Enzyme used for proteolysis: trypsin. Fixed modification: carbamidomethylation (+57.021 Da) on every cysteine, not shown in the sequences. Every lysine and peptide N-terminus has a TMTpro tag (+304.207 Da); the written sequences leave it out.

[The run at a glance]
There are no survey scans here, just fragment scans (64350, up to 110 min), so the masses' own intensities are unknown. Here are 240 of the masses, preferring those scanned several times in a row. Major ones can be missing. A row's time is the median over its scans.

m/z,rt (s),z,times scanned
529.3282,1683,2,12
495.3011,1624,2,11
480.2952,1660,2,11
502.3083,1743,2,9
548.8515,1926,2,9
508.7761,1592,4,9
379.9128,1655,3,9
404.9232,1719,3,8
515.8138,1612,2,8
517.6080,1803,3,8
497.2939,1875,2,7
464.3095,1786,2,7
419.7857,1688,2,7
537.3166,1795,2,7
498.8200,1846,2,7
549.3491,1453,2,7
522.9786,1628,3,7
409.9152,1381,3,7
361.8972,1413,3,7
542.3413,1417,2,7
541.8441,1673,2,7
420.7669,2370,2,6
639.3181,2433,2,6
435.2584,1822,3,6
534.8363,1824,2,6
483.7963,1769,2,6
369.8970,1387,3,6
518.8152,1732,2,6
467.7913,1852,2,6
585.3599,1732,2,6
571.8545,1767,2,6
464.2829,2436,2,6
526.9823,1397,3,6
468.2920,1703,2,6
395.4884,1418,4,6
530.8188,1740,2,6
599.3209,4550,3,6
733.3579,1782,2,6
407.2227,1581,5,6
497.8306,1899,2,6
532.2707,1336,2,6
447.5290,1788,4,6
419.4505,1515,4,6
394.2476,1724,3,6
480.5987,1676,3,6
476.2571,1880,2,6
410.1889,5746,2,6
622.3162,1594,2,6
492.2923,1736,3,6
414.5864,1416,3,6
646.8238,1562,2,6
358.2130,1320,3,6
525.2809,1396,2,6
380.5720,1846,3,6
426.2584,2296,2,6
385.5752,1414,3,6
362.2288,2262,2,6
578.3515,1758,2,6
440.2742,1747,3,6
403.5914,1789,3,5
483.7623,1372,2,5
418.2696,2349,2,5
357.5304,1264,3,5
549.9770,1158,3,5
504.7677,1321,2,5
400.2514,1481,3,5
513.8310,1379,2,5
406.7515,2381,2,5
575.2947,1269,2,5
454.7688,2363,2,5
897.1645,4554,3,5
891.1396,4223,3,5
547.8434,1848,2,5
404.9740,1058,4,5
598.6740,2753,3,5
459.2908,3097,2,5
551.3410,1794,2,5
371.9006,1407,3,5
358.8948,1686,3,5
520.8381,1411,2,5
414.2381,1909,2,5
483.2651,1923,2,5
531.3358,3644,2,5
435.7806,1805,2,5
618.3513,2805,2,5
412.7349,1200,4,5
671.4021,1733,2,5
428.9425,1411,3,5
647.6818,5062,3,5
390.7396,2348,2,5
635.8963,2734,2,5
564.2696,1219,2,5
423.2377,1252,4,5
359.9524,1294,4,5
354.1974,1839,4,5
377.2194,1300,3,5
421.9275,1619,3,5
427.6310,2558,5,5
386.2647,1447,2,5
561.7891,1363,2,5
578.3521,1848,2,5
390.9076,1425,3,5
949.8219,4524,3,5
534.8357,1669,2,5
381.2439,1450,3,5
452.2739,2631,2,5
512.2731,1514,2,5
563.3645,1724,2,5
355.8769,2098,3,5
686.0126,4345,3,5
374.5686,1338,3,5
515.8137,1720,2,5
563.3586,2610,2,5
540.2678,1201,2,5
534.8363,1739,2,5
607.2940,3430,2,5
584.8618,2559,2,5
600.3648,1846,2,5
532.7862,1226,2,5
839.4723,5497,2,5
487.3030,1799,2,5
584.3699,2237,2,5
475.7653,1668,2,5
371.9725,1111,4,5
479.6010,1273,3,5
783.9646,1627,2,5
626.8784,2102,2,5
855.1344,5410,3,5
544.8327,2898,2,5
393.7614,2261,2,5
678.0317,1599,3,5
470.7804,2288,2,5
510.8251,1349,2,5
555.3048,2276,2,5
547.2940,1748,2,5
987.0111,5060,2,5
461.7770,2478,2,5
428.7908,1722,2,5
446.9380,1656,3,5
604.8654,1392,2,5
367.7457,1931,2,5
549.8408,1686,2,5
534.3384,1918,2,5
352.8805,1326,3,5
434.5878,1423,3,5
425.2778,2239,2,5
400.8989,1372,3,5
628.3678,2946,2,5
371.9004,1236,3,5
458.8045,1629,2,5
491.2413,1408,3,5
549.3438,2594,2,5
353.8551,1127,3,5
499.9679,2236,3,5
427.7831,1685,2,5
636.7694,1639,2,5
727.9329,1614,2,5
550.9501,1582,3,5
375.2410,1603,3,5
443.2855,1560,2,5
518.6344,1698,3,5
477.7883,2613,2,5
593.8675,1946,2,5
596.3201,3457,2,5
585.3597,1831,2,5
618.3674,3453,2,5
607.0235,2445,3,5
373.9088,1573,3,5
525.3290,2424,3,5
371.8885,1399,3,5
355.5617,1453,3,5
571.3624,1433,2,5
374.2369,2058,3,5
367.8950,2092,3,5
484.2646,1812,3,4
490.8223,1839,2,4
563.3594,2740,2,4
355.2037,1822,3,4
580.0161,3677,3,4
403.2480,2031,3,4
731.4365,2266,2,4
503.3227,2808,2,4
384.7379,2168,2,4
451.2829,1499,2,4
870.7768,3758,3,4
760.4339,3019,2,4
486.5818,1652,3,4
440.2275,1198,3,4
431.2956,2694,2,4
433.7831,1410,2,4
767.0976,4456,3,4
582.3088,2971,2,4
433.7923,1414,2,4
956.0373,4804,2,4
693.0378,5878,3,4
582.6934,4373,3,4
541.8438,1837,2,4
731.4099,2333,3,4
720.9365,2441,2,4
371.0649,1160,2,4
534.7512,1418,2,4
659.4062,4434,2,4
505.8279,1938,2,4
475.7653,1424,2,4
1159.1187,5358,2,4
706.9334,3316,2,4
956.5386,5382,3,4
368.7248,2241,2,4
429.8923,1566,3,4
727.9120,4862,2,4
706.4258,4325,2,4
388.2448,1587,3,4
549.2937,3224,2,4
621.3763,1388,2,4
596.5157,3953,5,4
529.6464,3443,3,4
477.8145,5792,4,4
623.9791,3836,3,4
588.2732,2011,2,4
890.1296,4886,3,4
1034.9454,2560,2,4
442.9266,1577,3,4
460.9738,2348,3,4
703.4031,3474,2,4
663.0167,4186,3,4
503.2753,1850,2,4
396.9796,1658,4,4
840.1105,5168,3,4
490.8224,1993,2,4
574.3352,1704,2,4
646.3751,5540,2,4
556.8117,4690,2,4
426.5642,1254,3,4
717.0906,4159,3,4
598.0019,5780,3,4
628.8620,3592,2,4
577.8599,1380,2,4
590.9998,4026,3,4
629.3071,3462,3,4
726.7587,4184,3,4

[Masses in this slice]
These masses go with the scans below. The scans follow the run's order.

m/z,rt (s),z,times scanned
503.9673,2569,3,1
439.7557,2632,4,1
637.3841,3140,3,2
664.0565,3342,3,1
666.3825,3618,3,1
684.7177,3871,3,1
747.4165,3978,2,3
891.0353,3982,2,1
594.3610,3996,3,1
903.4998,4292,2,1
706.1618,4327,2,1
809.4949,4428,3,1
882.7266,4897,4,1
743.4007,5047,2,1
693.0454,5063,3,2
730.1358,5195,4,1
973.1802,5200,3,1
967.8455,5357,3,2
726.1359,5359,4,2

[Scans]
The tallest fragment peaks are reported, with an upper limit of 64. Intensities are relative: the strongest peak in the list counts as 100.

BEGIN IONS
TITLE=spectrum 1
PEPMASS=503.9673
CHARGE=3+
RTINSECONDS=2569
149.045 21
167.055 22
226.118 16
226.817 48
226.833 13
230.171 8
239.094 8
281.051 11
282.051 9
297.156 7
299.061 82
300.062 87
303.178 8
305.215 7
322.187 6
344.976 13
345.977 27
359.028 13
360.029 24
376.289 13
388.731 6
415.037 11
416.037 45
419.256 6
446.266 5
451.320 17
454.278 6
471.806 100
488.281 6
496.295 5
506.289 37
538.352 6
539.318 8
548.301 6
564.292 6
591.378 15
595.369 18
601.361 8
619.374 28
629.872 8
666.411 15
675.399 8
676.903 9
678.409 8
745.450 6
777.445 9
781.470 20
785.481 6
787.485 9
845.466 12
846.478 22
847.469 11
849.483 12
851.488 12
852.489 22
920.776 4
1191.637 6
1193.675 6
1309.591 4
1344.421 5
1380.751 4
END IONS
Rank 1: no confident match

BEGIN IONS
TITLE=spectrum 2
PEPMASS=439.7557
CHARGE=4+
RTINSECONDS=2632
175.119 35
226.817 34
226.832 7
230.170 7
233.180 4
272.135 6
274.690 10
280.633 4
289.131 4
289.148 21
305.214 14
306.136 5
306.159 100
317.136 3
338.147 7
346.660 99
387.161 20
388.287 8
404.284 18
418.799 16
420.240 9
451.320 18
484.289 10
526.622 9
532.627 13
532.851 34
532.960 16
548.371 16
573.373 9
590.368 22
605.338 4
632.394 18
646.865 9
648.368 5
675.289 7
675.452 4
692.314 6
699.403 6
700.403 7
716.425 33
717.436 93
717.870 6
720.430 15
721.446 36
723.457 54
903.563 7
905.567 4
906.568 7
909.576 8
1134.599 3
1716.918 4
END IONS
Rank 1: VKIDDRDMR
Confidence: 99%
Marked peaks: 175.119 [y1], 306.159 [y2], 289.148 [y4^2], 692.314 [y5], 346.660 [y5^2], 404.284 [b1], 418.799 [b2^2], 532.851 [b4^2], 590.368 [b5^2], 484.289 [b7^3], 289.131 [y2-17], 280.633 [y4-17^2], 675.289 [y5-17], 338.147 [y5-17^2], 272.135 [int. DR], 387.161 [int. DDR], 305.214 [cleaved tag]

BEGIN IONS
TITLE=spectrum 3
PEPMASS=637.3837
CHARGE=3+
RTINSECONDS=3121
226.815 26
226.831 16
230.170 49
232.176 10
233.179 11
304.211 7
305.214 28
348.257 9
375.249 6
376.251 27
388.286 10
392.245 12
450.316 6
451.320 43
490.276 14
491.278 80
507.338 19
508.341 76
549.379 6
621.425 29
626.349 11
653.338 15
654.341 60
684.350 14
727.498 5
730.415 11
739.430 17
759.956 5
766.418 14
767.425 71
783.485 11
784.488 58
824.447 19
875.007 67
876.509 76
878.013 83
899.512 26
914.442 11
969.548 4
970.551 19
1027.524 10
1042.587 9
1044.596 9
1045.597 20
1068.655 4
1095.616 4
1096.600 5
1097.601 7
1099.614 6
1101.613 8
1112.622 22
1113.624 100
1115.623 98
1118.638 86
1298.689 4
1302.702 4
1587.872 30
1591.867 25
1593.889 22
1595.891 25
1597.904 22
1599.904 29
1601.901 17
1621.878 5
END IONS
Rank 1: SYEETLKK
Confidence: 90%
Marked peaks: 451.320 [y1], 549.379 [y4^2], 759.956 [y7^2], 392.245 [b1], 684.350 [b3], 914.442 [b5], 1027.524 [b6], 730.415 [b7^2], 305.214 [cleaved tag]

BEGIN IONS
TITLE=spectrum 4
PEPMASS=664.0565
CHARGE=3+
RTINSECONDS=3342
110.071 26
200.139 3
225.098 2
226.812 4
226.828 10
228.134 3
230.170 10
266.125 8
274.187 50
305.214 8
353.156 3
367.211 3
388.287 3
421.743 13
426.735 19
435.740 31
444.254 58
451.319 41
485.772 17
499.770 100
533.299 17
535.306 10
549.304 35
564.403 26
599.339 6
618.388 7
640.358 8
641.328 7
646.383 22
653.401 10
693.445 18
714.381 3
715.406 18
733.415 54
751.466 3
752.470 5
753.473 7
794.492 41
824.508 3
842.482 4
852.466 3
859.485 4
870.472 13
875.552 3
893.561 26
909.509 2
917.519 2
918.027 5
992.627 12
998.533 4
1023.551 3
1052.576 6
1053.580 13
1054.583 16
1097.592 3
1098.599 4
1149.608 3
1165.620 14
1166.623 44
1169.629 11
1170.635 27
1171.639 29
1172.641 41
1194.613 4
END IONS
Rank 1: NNLSHQVVTEIK
Confidence: 99%
Marked peaks: 451.319 [y1], 564.403 [y2], 693.445 [y3], 794.492 [y4], 893.561 [y5], 992.627 [y6], 533.299 [b2], 646.383 [b3], 733.415 [b4], 870.472 [b5], 435.740 [b5^2], 998.533 [b6], 499.770 [b6^2], 1097.592 [b7], 549.304 [b7^2], 875.552 [y5-18], 715.406 [b4-18], 852.466 [b5-18], 426.735 [b5-18^2], 640.358 [b9-18^2], 618.388 [a3], 842.482 [a5], 200.139 [int. NL-28], 225.098 [int. SH], 228.134 [int. NL], 266.125 [int. HQ], 353.156 [int. SHQ], 110.071 [imm H], 305.214 [cleaved tag], 1098.599 [b7 iso1]

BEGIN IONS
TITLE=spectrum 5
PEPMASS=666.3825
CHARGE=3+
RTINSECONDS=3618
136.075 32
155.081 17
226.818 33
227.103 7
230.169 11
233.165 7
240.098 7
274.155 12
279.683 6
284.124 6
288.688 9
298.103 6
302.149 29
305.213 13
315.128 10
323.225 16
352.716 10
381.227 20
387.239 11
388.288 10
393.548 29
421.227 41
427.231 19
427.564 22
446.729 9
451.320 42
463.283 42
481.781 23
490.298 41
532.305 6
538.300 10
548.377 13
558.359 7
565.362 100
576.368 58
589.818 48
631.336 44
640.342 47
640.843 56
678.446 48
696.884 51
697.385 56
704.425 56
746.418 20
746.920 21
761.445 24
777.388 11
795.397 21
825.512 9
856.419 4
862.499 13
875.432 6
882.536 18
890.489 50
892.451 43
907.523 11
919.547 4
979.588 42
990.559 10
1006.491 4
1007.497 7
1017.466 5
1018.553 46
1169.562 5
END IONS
Rank 1: GTIQGEQPGFINK
Confidence: 99%
Marked peaks: 451.320 [y1], 565.362 [y2], 678.446 [y3], 825.512 [y4], 882.536 [y5], 979.588 [y6], 490.298 [y6^2], 463.283 [b2], 576.368 [b3], 704.425 [b4], 761.445 [b5], 890.489 [b6], 1018.553 [b7], 481.781 [y6-17^2], 558.359 [b3-18], 548.377 [a3], 862.499 [a6], 990.559 [a7], 155.081 [int. PG], 302.149 [int. PGF], 315.128 [int. QGE], 305.213 [cleaved tag]

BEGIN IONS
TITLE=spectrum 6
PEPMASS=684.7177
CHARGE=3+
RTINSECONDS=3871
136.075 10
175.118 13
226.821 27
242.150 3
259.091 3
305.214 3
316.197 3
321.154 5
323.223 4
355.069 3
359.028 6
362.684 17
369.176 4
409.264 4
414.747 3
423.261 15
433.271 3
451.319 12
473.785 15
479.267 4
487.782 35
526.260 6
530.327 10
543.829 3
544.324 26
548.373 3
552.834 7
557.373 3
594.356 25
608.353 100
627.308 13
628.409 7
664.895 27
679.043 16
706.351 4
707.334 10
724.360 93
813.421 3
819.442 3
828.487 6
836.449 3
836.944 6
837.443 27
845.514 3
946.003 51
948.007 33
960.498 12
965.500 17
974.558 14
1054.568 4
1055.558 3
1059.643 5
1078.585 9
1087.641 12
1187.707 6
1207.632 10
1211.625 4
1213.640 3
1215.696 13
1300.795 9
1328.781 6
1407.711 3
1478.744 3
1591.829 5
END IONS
Rank 1: RLAAEELQLPTSTYR
Confidence: 99%
Marked peaks: 175.118 [y1], 526.260 [y4], 627.308 [y5], 724.360 [y6], 362.684 [y6^2], 837.443 [y7], 965.500 [y8], 1078.585 [y9], 1207.632 [y10], 1407.711 [y12], 1478.744 [y13], 1591.829 [y14], 323.223 [b3^2], 845.514 [b5], 423.261 [b5^2], 974.558 [b6], 487.782 [b6^2], 1087.641 [b7], 544.324 [b7^2], 1215.696 [b8], 608.353 [b8^2], 1328.781 [b9], 664.895 [b9^2], 321.154 [y2-17], 706.351 [y6-18], 707.334 [y6-17], 557.373 [b2-17], 628.409 [b3-17], 828.487 [b5-17], 414.747 [b5-17^2], 479.267 [b6-17^2], 1059.643 [a7], 1187.707 [a8], 1300.795 [a9], 679.043 [parent-17^3], 242.150 [int. LQ], 259.091 [int. EE], 136.075 [imm Y], 305.214 [cleaved tag]

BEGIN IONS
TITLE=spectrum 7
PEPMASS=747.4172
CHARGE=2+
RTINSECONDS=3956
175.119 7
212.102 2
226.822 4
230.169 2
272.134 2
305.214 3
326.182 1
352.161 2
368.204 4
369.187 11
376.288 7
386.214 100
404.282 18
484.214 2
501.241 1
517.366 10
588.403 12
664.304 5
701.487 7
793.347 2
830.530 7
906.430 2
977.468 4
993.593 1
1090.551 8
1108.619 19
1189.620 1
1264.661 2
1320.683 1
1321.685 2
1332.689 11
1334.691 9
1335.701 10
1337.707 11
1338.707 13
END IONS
Rank 1: VIAIEYDPNR
Confidence: 99%
Marked peaks: 175.119 [y1], 386.214 [y3], 501.241 [y4], 664.304 [y5], 793.347 [y6], 906.430 [y7], 977.468 [y8], 1090.551 [y9], 404.282 [b1], 517.366 [b2], 588.403 [b3], 701.487 [b4], 830.530 [b5], 993.593 [b6], 1108.619 [b7], 272.134 [y2-17], 368.204 [y3-18], 369.187 [y3-17], 484.214 [y4-17], 376.288 [a1], 212.102 [int. PN], 305.214 [cleaved tag]

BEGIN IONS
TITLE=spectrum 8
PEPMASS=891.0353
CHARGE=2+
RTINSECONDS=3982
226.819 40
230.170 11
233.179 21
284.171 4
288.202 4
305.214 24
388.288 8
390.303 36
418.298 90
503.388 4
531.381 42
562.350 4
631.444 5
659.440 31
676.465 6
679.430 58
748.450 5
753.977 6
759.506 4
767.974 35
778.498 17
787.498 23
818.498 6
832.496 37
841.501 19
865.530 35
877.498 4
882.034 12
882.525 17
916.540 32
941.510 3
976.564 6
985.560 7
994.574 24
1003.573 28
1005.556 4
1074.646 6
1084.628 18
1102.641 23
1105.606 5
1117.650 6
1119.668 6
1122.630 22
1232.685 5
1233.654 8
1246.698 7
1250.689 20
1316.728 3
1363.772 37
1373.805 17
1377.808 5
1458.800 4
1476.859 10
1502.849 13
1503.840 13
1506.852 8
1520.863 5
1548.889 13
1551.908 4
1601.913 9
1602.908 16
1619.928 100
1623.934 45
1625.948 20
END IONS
Rank 1: ILQQESVKEV
Confidence: 99%
Marked peaks: 679.430 [y3], 778.498 [y4], 865.530 [y5], 994.574 [y6], 1122.630 [y7], 1250.689 [y8], 1363.772 [y9], 418.298 [b1], 531.381 [b2], 659.440 [b3], 787.498 [b4], 916.540 [b5], 1003.573 [b6], 1102.641 [b7], 767.974 [b8^2], 832.496 [b9^2], 976.564 [y6-18], 1105.606 [y7-17], 1232.685 [y8-18], 1233.654 [y8-17], 985.560 [b6-18], 1084.628 [b7-18], 390.303 [a1], 503.388 [a2], 631.444 [a3], 759.506 [a4], 1074.646 [a7], 882.034 [parent-18^2], 882.525 [parent-17^2], 562.350 [int. KE], 748.450 [int. ESVK], 305.214 [cleaved tag]

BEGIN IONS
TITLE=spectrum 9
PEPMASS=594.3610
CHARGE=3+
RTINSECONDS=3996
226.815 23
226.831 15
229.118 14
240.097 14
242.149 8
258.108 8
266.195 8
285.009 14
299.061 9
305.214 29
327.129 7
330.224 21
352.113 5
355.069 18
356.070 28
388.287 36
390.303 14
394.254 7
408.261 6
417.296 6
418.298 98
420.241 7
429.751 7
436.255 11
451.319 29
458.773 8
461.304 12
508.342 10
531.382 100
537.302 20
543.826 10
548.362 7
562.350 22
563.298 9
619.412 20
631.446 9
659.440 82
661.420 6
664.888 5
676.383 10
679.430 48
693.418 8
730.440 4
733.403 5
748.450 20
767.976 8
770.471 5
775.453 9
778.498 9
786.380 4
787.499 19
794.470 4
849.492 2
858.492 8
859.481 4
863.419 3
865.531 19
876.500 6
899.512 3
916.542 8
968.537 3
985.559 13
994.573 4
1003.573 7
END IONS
The same neutral mass as scan 8, at another charge and at about the same time. The peaks in common include that scan's b4, b5, b6, b8^2, y3, y4, y5 and y6.
Rank 1: ILQQESVKEV
Confidence: 99%
Marked peaks: 679.430 [y3], 778.498 [y4], 865.531 [y5], 994.573 [y6], 418.298 [b1], 531.382 [b2], 659.440 [b3], 787.499 [b4], 916.542 [b5], 1003.573 [b6], 767.976 [b8^2], 229.118 [y2-18], 661.420 [y3-18], 770.471 [b4-17], 899.512 [b5-17], 985.559 [b6-18], 390.303 [a1], 631.446 [a3], 240.097 [int. QE-18], 242.149 [int. LQ], 258.108 [int. QE], 562.350 [int. KE], 619.412 [int. SVK], 748.450 [int. ESVK], 305.214 [cleaved tag]

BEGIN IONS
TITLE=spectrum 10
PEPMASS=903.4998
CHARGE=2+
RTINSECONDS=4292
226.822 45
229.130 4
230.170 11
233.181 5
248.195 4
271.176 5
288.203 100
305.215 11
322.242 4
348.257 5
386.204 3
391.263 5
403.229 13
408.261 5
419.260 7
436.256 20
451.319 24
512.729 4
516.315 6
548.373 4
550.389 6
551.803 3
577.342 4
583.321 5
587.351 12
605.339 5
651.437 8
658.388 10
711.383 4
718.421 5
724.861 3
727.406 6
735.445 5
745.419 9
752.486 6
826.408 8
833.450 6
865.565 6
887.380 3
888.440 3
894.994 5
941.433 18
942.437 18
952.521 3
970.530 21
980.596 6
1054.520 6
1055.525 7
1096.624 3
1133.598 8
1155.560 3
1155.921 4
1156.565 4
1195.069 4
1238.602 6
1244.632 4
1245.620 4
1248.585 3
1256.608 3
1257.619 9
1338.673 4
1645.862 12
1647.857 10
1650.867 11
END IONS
Rank 1: MFQDDITTVK
Confidence: 99%
Marked peaks: 451.319 [y1], 550.389 [y2], 651.437 [y3], 752.486 [y4], 865.565 [y5], 980.596 [y6], 436.256 [b1], 583.321 [b2], 711.383 [b3], 826.408 [b4], 941.433 [b5], 1054.520 [b6], 1155.560 [b7], 1256.608 [b8], 1238.602 [b8-18], 1338.673 [b9-17], 408.261 [a1], 894.994 [parent-17^2], 305.215 [cleaved tag], 942.437 [b5 iso1], 1055.525 [b6 iso1], 1156.565 [b7 iso1]

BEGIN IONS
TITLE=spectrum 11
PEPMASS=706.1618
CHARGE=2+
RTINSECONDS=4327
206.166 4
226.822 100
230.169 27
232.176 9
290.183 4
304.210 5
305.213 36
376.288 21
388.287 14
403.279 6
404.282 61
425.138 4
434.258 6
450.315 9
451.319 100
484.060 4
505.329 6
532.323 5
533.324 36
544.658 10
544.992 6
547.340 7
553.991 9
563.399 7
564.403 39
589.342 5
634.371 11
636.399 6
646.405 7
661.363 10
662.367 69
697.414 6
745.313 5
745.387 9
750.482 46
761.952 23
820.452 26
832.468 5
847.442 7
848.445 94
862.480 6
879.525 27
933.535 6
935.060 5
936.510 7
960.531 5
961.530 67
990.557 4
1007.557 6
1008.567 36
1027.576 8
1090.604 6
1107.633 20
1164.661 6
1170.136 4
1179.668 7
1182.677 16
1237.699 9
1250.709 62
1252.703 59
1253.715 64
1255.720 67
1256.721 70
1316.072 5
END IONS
Rank 1: unassigned

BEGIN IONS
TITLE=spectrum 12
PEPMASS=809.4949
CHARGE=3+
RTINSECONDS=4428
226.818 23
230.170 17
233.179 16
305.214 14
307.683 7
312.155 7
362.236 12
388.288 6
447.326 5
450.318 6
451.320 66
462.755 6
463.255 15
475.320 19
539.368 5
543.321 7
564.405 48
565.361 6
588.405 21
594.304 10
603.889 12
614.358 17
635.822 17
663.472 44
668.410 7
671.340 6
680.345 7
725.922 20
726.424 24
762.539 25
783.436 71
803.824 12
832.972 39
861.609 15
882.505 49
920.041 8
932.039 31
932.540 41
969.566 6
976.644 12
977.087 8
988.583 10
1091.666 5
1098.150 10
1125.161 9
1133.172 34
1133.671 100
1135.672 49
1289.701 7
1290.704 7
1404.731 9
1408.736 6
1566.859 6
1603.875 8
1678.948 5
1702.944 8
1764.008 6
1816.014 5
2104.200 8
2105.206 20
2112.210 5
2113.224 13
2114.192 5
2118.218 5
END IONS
Rank 1: GLIGKEEDDVVVIK
Confidence: 99%
Marked peaks: 451.320 [y1], 564.405 [y2], 663.472 [y3], 762.539 [y4], 861.609 [y5], 976.644 [y6], 1091.666 [y7], 920.041 [y11^2], 362.236 [b1], 475.320 [b2], 588.405 [b3], 539.368 [b5^2], 603.889 [b6^2], 668.410 [b7^2], 725.922 [b8^2], 783.436 [b9^2], 832.972 [b10^2], 1764.008 [b11], 882.505 [b11^2], 932.039 [b12^2], 988.583 [b13^2], 447.326 [a2], 803.824 [parent-17^3], 305.214 [cleaved tag], 726.424 [b8^2 iso1], 932.540 [b12^2 iso1]

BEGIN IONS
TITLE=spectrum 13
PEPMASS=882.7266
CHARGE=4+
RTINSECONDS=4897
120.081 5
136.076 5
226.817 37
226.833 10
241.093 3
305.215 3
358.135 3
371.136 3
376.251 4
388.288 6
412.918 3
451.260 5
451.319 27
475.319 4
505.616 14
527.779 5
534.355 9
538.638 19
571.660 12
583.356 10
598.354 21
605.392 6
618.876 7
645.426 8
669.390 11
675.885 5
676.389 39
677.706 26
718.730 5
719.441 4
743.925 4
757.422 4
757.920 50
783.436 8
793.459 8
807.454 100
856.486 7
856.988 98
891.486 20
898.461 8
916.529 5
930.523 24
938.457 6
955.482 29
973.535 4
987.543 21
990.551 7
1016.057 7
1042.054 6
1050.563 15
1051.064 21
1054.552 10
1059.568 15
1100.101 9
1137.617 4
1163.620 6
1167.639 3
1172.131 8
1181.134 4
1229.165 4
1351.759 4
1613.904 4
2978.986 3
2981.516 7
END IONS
Rank 1: AVEEKADYVVFNGSVGSLVGDNAM[Oxidation]K
Confidence: 99%
Marked peaks: 451.319 [y1], 598.354 [y2], 669.390 [y3], 783.436 [y4], 898.461 [y5], 955.482 [y6], 1054.552 [y7], 527.779 [y7^2], 1167.639 [y8], 376.251 [b1], 475.319 [b2], 583.356 [b5^2], 618.876 [b6^2], 1351.759 [b7], 676.389 [b7^2], 757.920 [b8^2], 1613.904 [b9], 807.454 [b9^2], 856.988 [b10^2], 930.523 [b11^2], 987.543 [b12^2], 1016.057 [b13^2], 1059.568 [b14^2], 1137.617 [b16^2], 1181.134 [b17^2], 534.355 [y2-64], 605.392 [y3-64], 719.441 [y4-64], 891.486 [y6-64], 938.457 [y6-17], 990.551 [y7-64], 1050.563 [b14-18^2], 1051.064 [b14-17^2], 1100.101 [b15-18^2], 1172.131 [b17-18^2], 1229.165 [b18-17^2], 358.135 [int. GDNA], 120.081 [imm F], 136.076 [imm Y], 305.215 [cleaved tag]

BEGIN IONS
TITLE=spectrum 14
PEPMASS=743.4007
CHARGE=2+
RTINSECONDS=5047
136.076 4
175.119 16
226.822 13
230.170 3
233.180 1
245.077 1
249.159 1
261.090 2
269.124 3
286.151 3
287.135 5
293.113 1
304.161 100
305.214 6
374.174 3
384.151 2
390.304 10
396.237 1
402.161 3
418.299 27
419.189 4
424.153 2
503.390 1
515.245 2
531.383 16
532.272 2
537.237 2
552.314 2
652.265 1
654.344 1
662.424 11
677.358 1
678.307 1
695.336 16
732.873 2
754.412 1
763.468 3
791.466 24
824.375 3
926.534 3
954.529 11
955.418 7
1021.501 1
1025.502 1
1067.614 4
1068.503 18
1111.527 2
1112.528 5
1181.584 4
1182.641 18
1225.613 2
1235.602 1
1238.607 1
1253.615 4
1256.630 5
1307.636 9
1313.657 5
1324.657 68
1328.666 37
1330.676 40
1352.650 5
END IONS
Rank 1: IIMEYLDER
Confidence: 99%
Marked peaks: 175.119 [y1], 304.161 [y2], 419.189 [y3], 532.272 [y4], 695.336 [y5], 824.375 [y6], 955.418 [y7], 1068.503 [y8], 418.299 [b1], 531.383 [b2], 662.424 [b3], 791.466 [b4], 954.529 [b5], 1067.614 [b6], 1182.641 [b7], 286.151 [y2-18], 287.135 [y2-17], 402.161 [y3-17], 515.245 [y4-17], 678.307 [y5-17], 390.304 [a1], 503.390 [a2], 763.468 [a4], 926.534 [a5], 245.077 [int. DE], 261.090 [int. ME], 293.113 [int. EY], 374.174 [int. IME], 424.153 [int. MEY], 537.237 [int. IMEY], 136.076 [imm Y], 305.214 [cleaved tag]

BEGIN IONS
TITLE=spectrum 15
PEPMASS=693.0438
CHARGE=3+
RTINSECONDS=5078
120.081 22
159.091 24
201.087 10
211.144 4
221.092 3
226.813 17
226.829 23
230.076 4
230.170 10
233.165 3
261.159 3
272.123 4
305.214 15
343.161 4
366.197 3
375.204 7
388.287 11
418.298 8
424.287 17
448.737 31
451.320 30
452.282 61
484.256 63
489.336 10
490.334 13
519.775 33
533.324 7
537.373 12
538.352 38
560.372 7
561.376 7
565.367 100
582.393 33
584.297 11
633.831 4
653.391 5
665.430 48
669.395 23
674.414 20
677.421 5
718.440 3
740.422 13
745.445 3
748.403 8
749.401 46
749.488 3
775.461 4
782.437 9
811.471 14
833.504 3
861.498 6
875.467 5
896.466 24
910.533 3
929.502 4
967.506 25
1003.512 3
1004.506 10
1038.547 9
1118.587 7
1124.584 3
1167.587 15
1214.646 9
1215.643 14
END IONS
Rank 1: VETDFAAEVAAMSK
Confidence: 99%
Marked peaks: 451.320 [y1], 538.352 [y2], 669.395 [y3], 740.422 [y4], 811.471 [y5], 910.533 [y6], 533.324 [b2], 749.401 [b4], 896.466 [b5], 967.506 [b6], 1038.547 [b7], 1167.587 [b8], 272.123 [int. AAE], 120.081 [imm F], 305.214 [cleaved tag]

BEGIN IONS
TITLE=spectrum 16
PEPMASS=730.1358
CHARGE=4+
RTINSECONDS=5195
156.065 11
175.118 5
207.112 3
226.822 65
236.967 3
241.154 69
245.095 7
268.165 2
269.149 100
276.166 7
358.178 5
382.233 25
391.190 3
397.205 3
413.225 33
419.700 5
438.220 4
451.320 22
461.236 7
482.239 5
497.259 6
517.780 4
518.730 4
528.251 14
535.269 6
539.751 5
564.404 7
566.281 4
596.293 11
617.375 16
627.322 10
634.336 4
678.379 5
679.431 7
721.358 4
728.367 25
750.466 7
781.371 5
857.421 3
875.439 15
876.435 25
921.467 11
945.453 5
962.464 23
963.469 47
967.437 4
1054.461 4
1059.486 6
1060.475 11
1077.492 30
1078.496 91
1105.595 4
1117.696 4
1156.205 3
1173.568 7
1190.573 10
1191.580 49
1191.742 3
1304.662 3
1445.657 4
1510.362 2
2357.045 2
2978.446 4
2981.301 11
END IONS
Rank 1: DDVM[Oxidation]GESLYNPM[Oxidation]LPGIVADLK
Confidence: 90%
Marked peaks: 451.320 [y1], 564.404 [y2], 679.431 [y3], 750.466 [y4], 535.269 [b2], 634.336 [b3], 781.371 [b4], 967.437 [b6], 1054.461 [b7]

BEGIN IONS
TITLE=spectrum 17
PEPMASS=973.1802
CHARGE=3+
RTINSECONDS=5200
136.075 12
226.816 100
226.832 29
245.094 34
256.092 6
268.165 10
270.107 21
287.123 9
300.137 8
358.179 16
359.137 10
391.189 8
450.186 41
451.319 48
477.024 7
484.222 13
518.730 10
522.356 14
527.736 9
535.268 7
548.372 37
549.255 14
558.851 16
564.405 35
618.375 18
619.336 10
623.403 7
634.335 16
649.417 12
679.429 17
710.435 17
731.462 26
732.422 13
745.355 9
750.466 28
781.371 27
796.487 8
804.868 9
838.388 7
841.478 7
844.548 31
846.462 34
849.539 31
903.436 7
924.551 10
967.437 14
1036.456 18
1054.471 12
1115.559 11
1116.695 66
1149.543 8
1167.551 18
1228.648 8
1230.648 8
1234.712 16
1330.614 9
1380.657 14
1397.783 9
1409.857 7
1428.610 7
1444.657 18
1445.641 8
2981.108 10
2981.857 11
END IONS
Same neutral mass as scan 16, at another charge and at about the same time. Recurring here: that scan's b3, b4, b6, b7, y1, y2, y3 and y4.
Rank 1: DDVM[Oxidation]GESLYNPM[Oxidation]LPGIVADLK
Confidence: 99%
Marked peaks: 451.319 [y1], 564.405 [y2], 679.429 [y3], 750.466 [y4], 849.539 [y5], 1116.695 [y8], 558.851 [y8^2], 535.268 [b2], 634.335 [b3], 781.371 [b4], 838.388 [b5], 967.437 [b6], 1054.471 [b7], 1167.551 [b8], 1330.614 [b9], 1444.657 [b10], 903.436 [b6-64], 1036.456 [b7-18], 1149.543 [b8-18], 1380.657 [b10-64], 268.165 [int. LPG], 358.179 [int. PM[Oxidation]L], 359.137 [int. NPM[Oxidation]], 136.075 [imm Y]

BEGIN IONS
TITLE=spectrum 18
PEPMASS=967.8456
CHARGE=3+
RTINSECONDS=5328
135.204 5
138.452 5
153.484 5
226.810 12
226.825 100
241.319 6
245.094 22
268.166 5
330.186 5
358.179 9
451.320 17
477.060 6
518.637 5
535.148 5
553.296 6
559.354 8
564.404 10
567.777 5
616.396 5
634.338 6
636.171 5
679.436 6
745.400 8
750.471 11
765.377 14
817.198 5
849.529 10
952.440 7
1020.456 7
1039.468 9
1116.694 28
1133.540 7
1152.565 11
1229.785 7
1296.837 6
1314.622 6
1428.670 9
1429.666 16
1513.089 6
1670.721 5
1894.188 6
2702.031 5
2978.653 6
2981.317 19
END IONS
Compared with scan 16, the neutral mass is about 16.00 Da lighter. Recurring here: scan 16's b3, y1, y2, y3 and y4. Shifted by that mass: scan 16's b4 to 765.377.
Rank 1: DDVMGESLYNPM[Oxidation]LPGIVADLK
Confidence: 99%
Marked peaks: 451.320 [y1], 564.404 [y2], 679.436 [y3], 750.471 [y4], 849.529 [y5], 1116.694 [y8], 1229.785 [y9], 634.338 [b3], 765.377 [b4], 1314.622 [b9], 1428.670 [b10], 1020.456 [b7-18], 1133.540 [b8-18], 268.166 [int. LPG], 358.179 [int. PM[Oxidation]L], 553.296 [int. PGIVAD], 1429.666 [b10 iso1]

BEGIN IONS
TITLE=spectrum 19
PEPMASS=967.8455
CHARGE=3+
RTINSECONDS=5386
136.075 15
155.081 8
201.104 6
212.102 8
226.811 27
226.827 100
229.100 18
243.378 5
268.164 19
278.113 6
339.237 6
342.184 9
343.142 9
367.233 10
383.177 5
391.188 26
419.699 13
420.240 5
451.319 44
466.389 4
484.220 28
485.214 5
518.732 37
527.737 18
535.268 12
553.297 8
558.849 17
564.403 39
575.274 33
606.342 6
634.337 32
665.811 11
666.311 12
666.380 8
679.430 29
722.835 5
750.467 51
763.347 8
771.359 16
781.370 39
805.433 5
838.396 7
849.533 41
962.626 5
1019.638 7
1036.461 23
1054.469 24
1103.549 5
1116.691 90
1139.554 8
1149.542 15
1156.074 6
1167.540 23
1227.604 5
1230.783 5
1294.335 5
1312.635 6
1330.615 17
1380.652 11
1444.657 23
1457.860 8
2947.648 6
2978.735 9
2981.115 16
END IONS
The same precursor as scan 18. A modification may sit on another residue here, which would move the fragments between the two sites. Shared peaks include scan 18's b3, y1, y2, y3, y4, y5 and y8.
Rank 1: DDVM[Oxidation]GESLYNPMLPGIVADLK
Confidence: 99%
Marked peaks: 451.319 [y1], 564.403 [y2], 679.430 [y3], 750.467 [y4], 849.533 [y5], 962.626 [y6], 1019.638 [y7], 1116.691 [y8], 558.849 [y8^2], 1457.860 [y11], 420.240 [b1], 535.268 [b2], 634.337 [b3], 781.370 [b4], 838.396 [b5], 1054.469 [b7], 1167.540 [b8], 1330.615 [b9], 1444.657 [b10], 1036.461 [b7-18], 1103.549 [b8-64], 1149.542 [b8-18], 1380.652 [b10-64], 606.342 [a3], 1139.554 [a8], 155.081 [int. PG], 201.104 [int. PM-28], 212.102 [int. NP], 229.100 [int. PM], 268.164 [int. LPG], 278.113 [int. YN], 342.184 [int. PML], 343.142 [int. NPM], 367.233 [int. PGIV], 553.297 [int. PGIVAD], 136.075 [imm Y]

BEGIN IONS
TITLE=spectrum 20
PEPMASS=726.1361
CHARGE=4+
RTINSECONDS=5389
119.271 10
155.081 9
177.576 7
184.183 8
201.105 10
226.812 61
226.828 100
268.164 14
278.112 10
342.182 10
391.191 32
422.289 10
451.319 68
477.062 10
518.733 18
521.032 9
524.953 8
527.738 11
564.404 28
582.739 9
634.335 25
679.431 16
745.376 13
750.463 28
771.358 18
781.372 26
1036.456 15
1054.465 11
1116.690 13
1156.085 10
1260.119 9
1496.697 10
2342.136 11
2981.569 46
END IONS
Same neutral mass as scan 18, in a different charge state. A modification may sit on another residue here, which would move the fragments between the two sites. Shared peaks include that scan's b3, y1, y2, y3, y4 and y8.
Rank 1: DDVM[Oxidation]GESLYNPMLPGIVADLK
Confidence: 90%
Marked peaks: 451.319 [y1], 564.404 [y2], 679.431 [y3], 750.463 [y4], 1116.690 [y8], 634.335 [b3], 781.372 [b4], 1054.465 [b7], 1036.456 [b7-18], 268.164 [int. LPG], 342.182 [int. PML]

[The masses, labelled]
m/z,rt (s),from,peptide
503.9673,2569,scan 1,unassigned
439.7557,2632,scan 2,VKIDDRDMR
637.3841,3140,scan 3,SYEETLKK
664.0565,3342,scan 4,NNLSHQVVTEIK
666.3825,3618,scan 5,GTIQGEQPGFINK
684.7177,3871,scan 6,RLAAEELQLPTSTYR
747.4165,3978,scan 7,VIAIEYDPNR
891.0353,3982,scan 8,ILQQESVKEV
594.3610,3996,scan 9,ILQQESVKEV
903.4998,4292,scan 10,MFQDDITTVK
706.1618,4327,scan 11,unassigned
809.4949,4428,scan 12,GLIGKEEDDVVVIK
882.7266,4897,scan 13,AVEEKADYVVFNGSVGSLVGDNAM[Oxidation]K
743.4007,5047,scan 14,IIMEYLDER
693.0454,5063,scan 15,VETDFAAEVAAMSK
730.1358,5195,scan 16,DDVM[Oxidation]GESLYNPM[Oxidation]LPGIVADLK
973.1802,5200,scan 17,DDVM[Oxidation]GESLYNPM[Oxidation]LPGIVADLK
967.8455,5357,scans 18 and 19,DDVM[Oxidation]GESLYNPMLPGIVADLK
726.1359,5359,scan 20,DDVM[Oxidation]GESLYNPMLPGIVADLK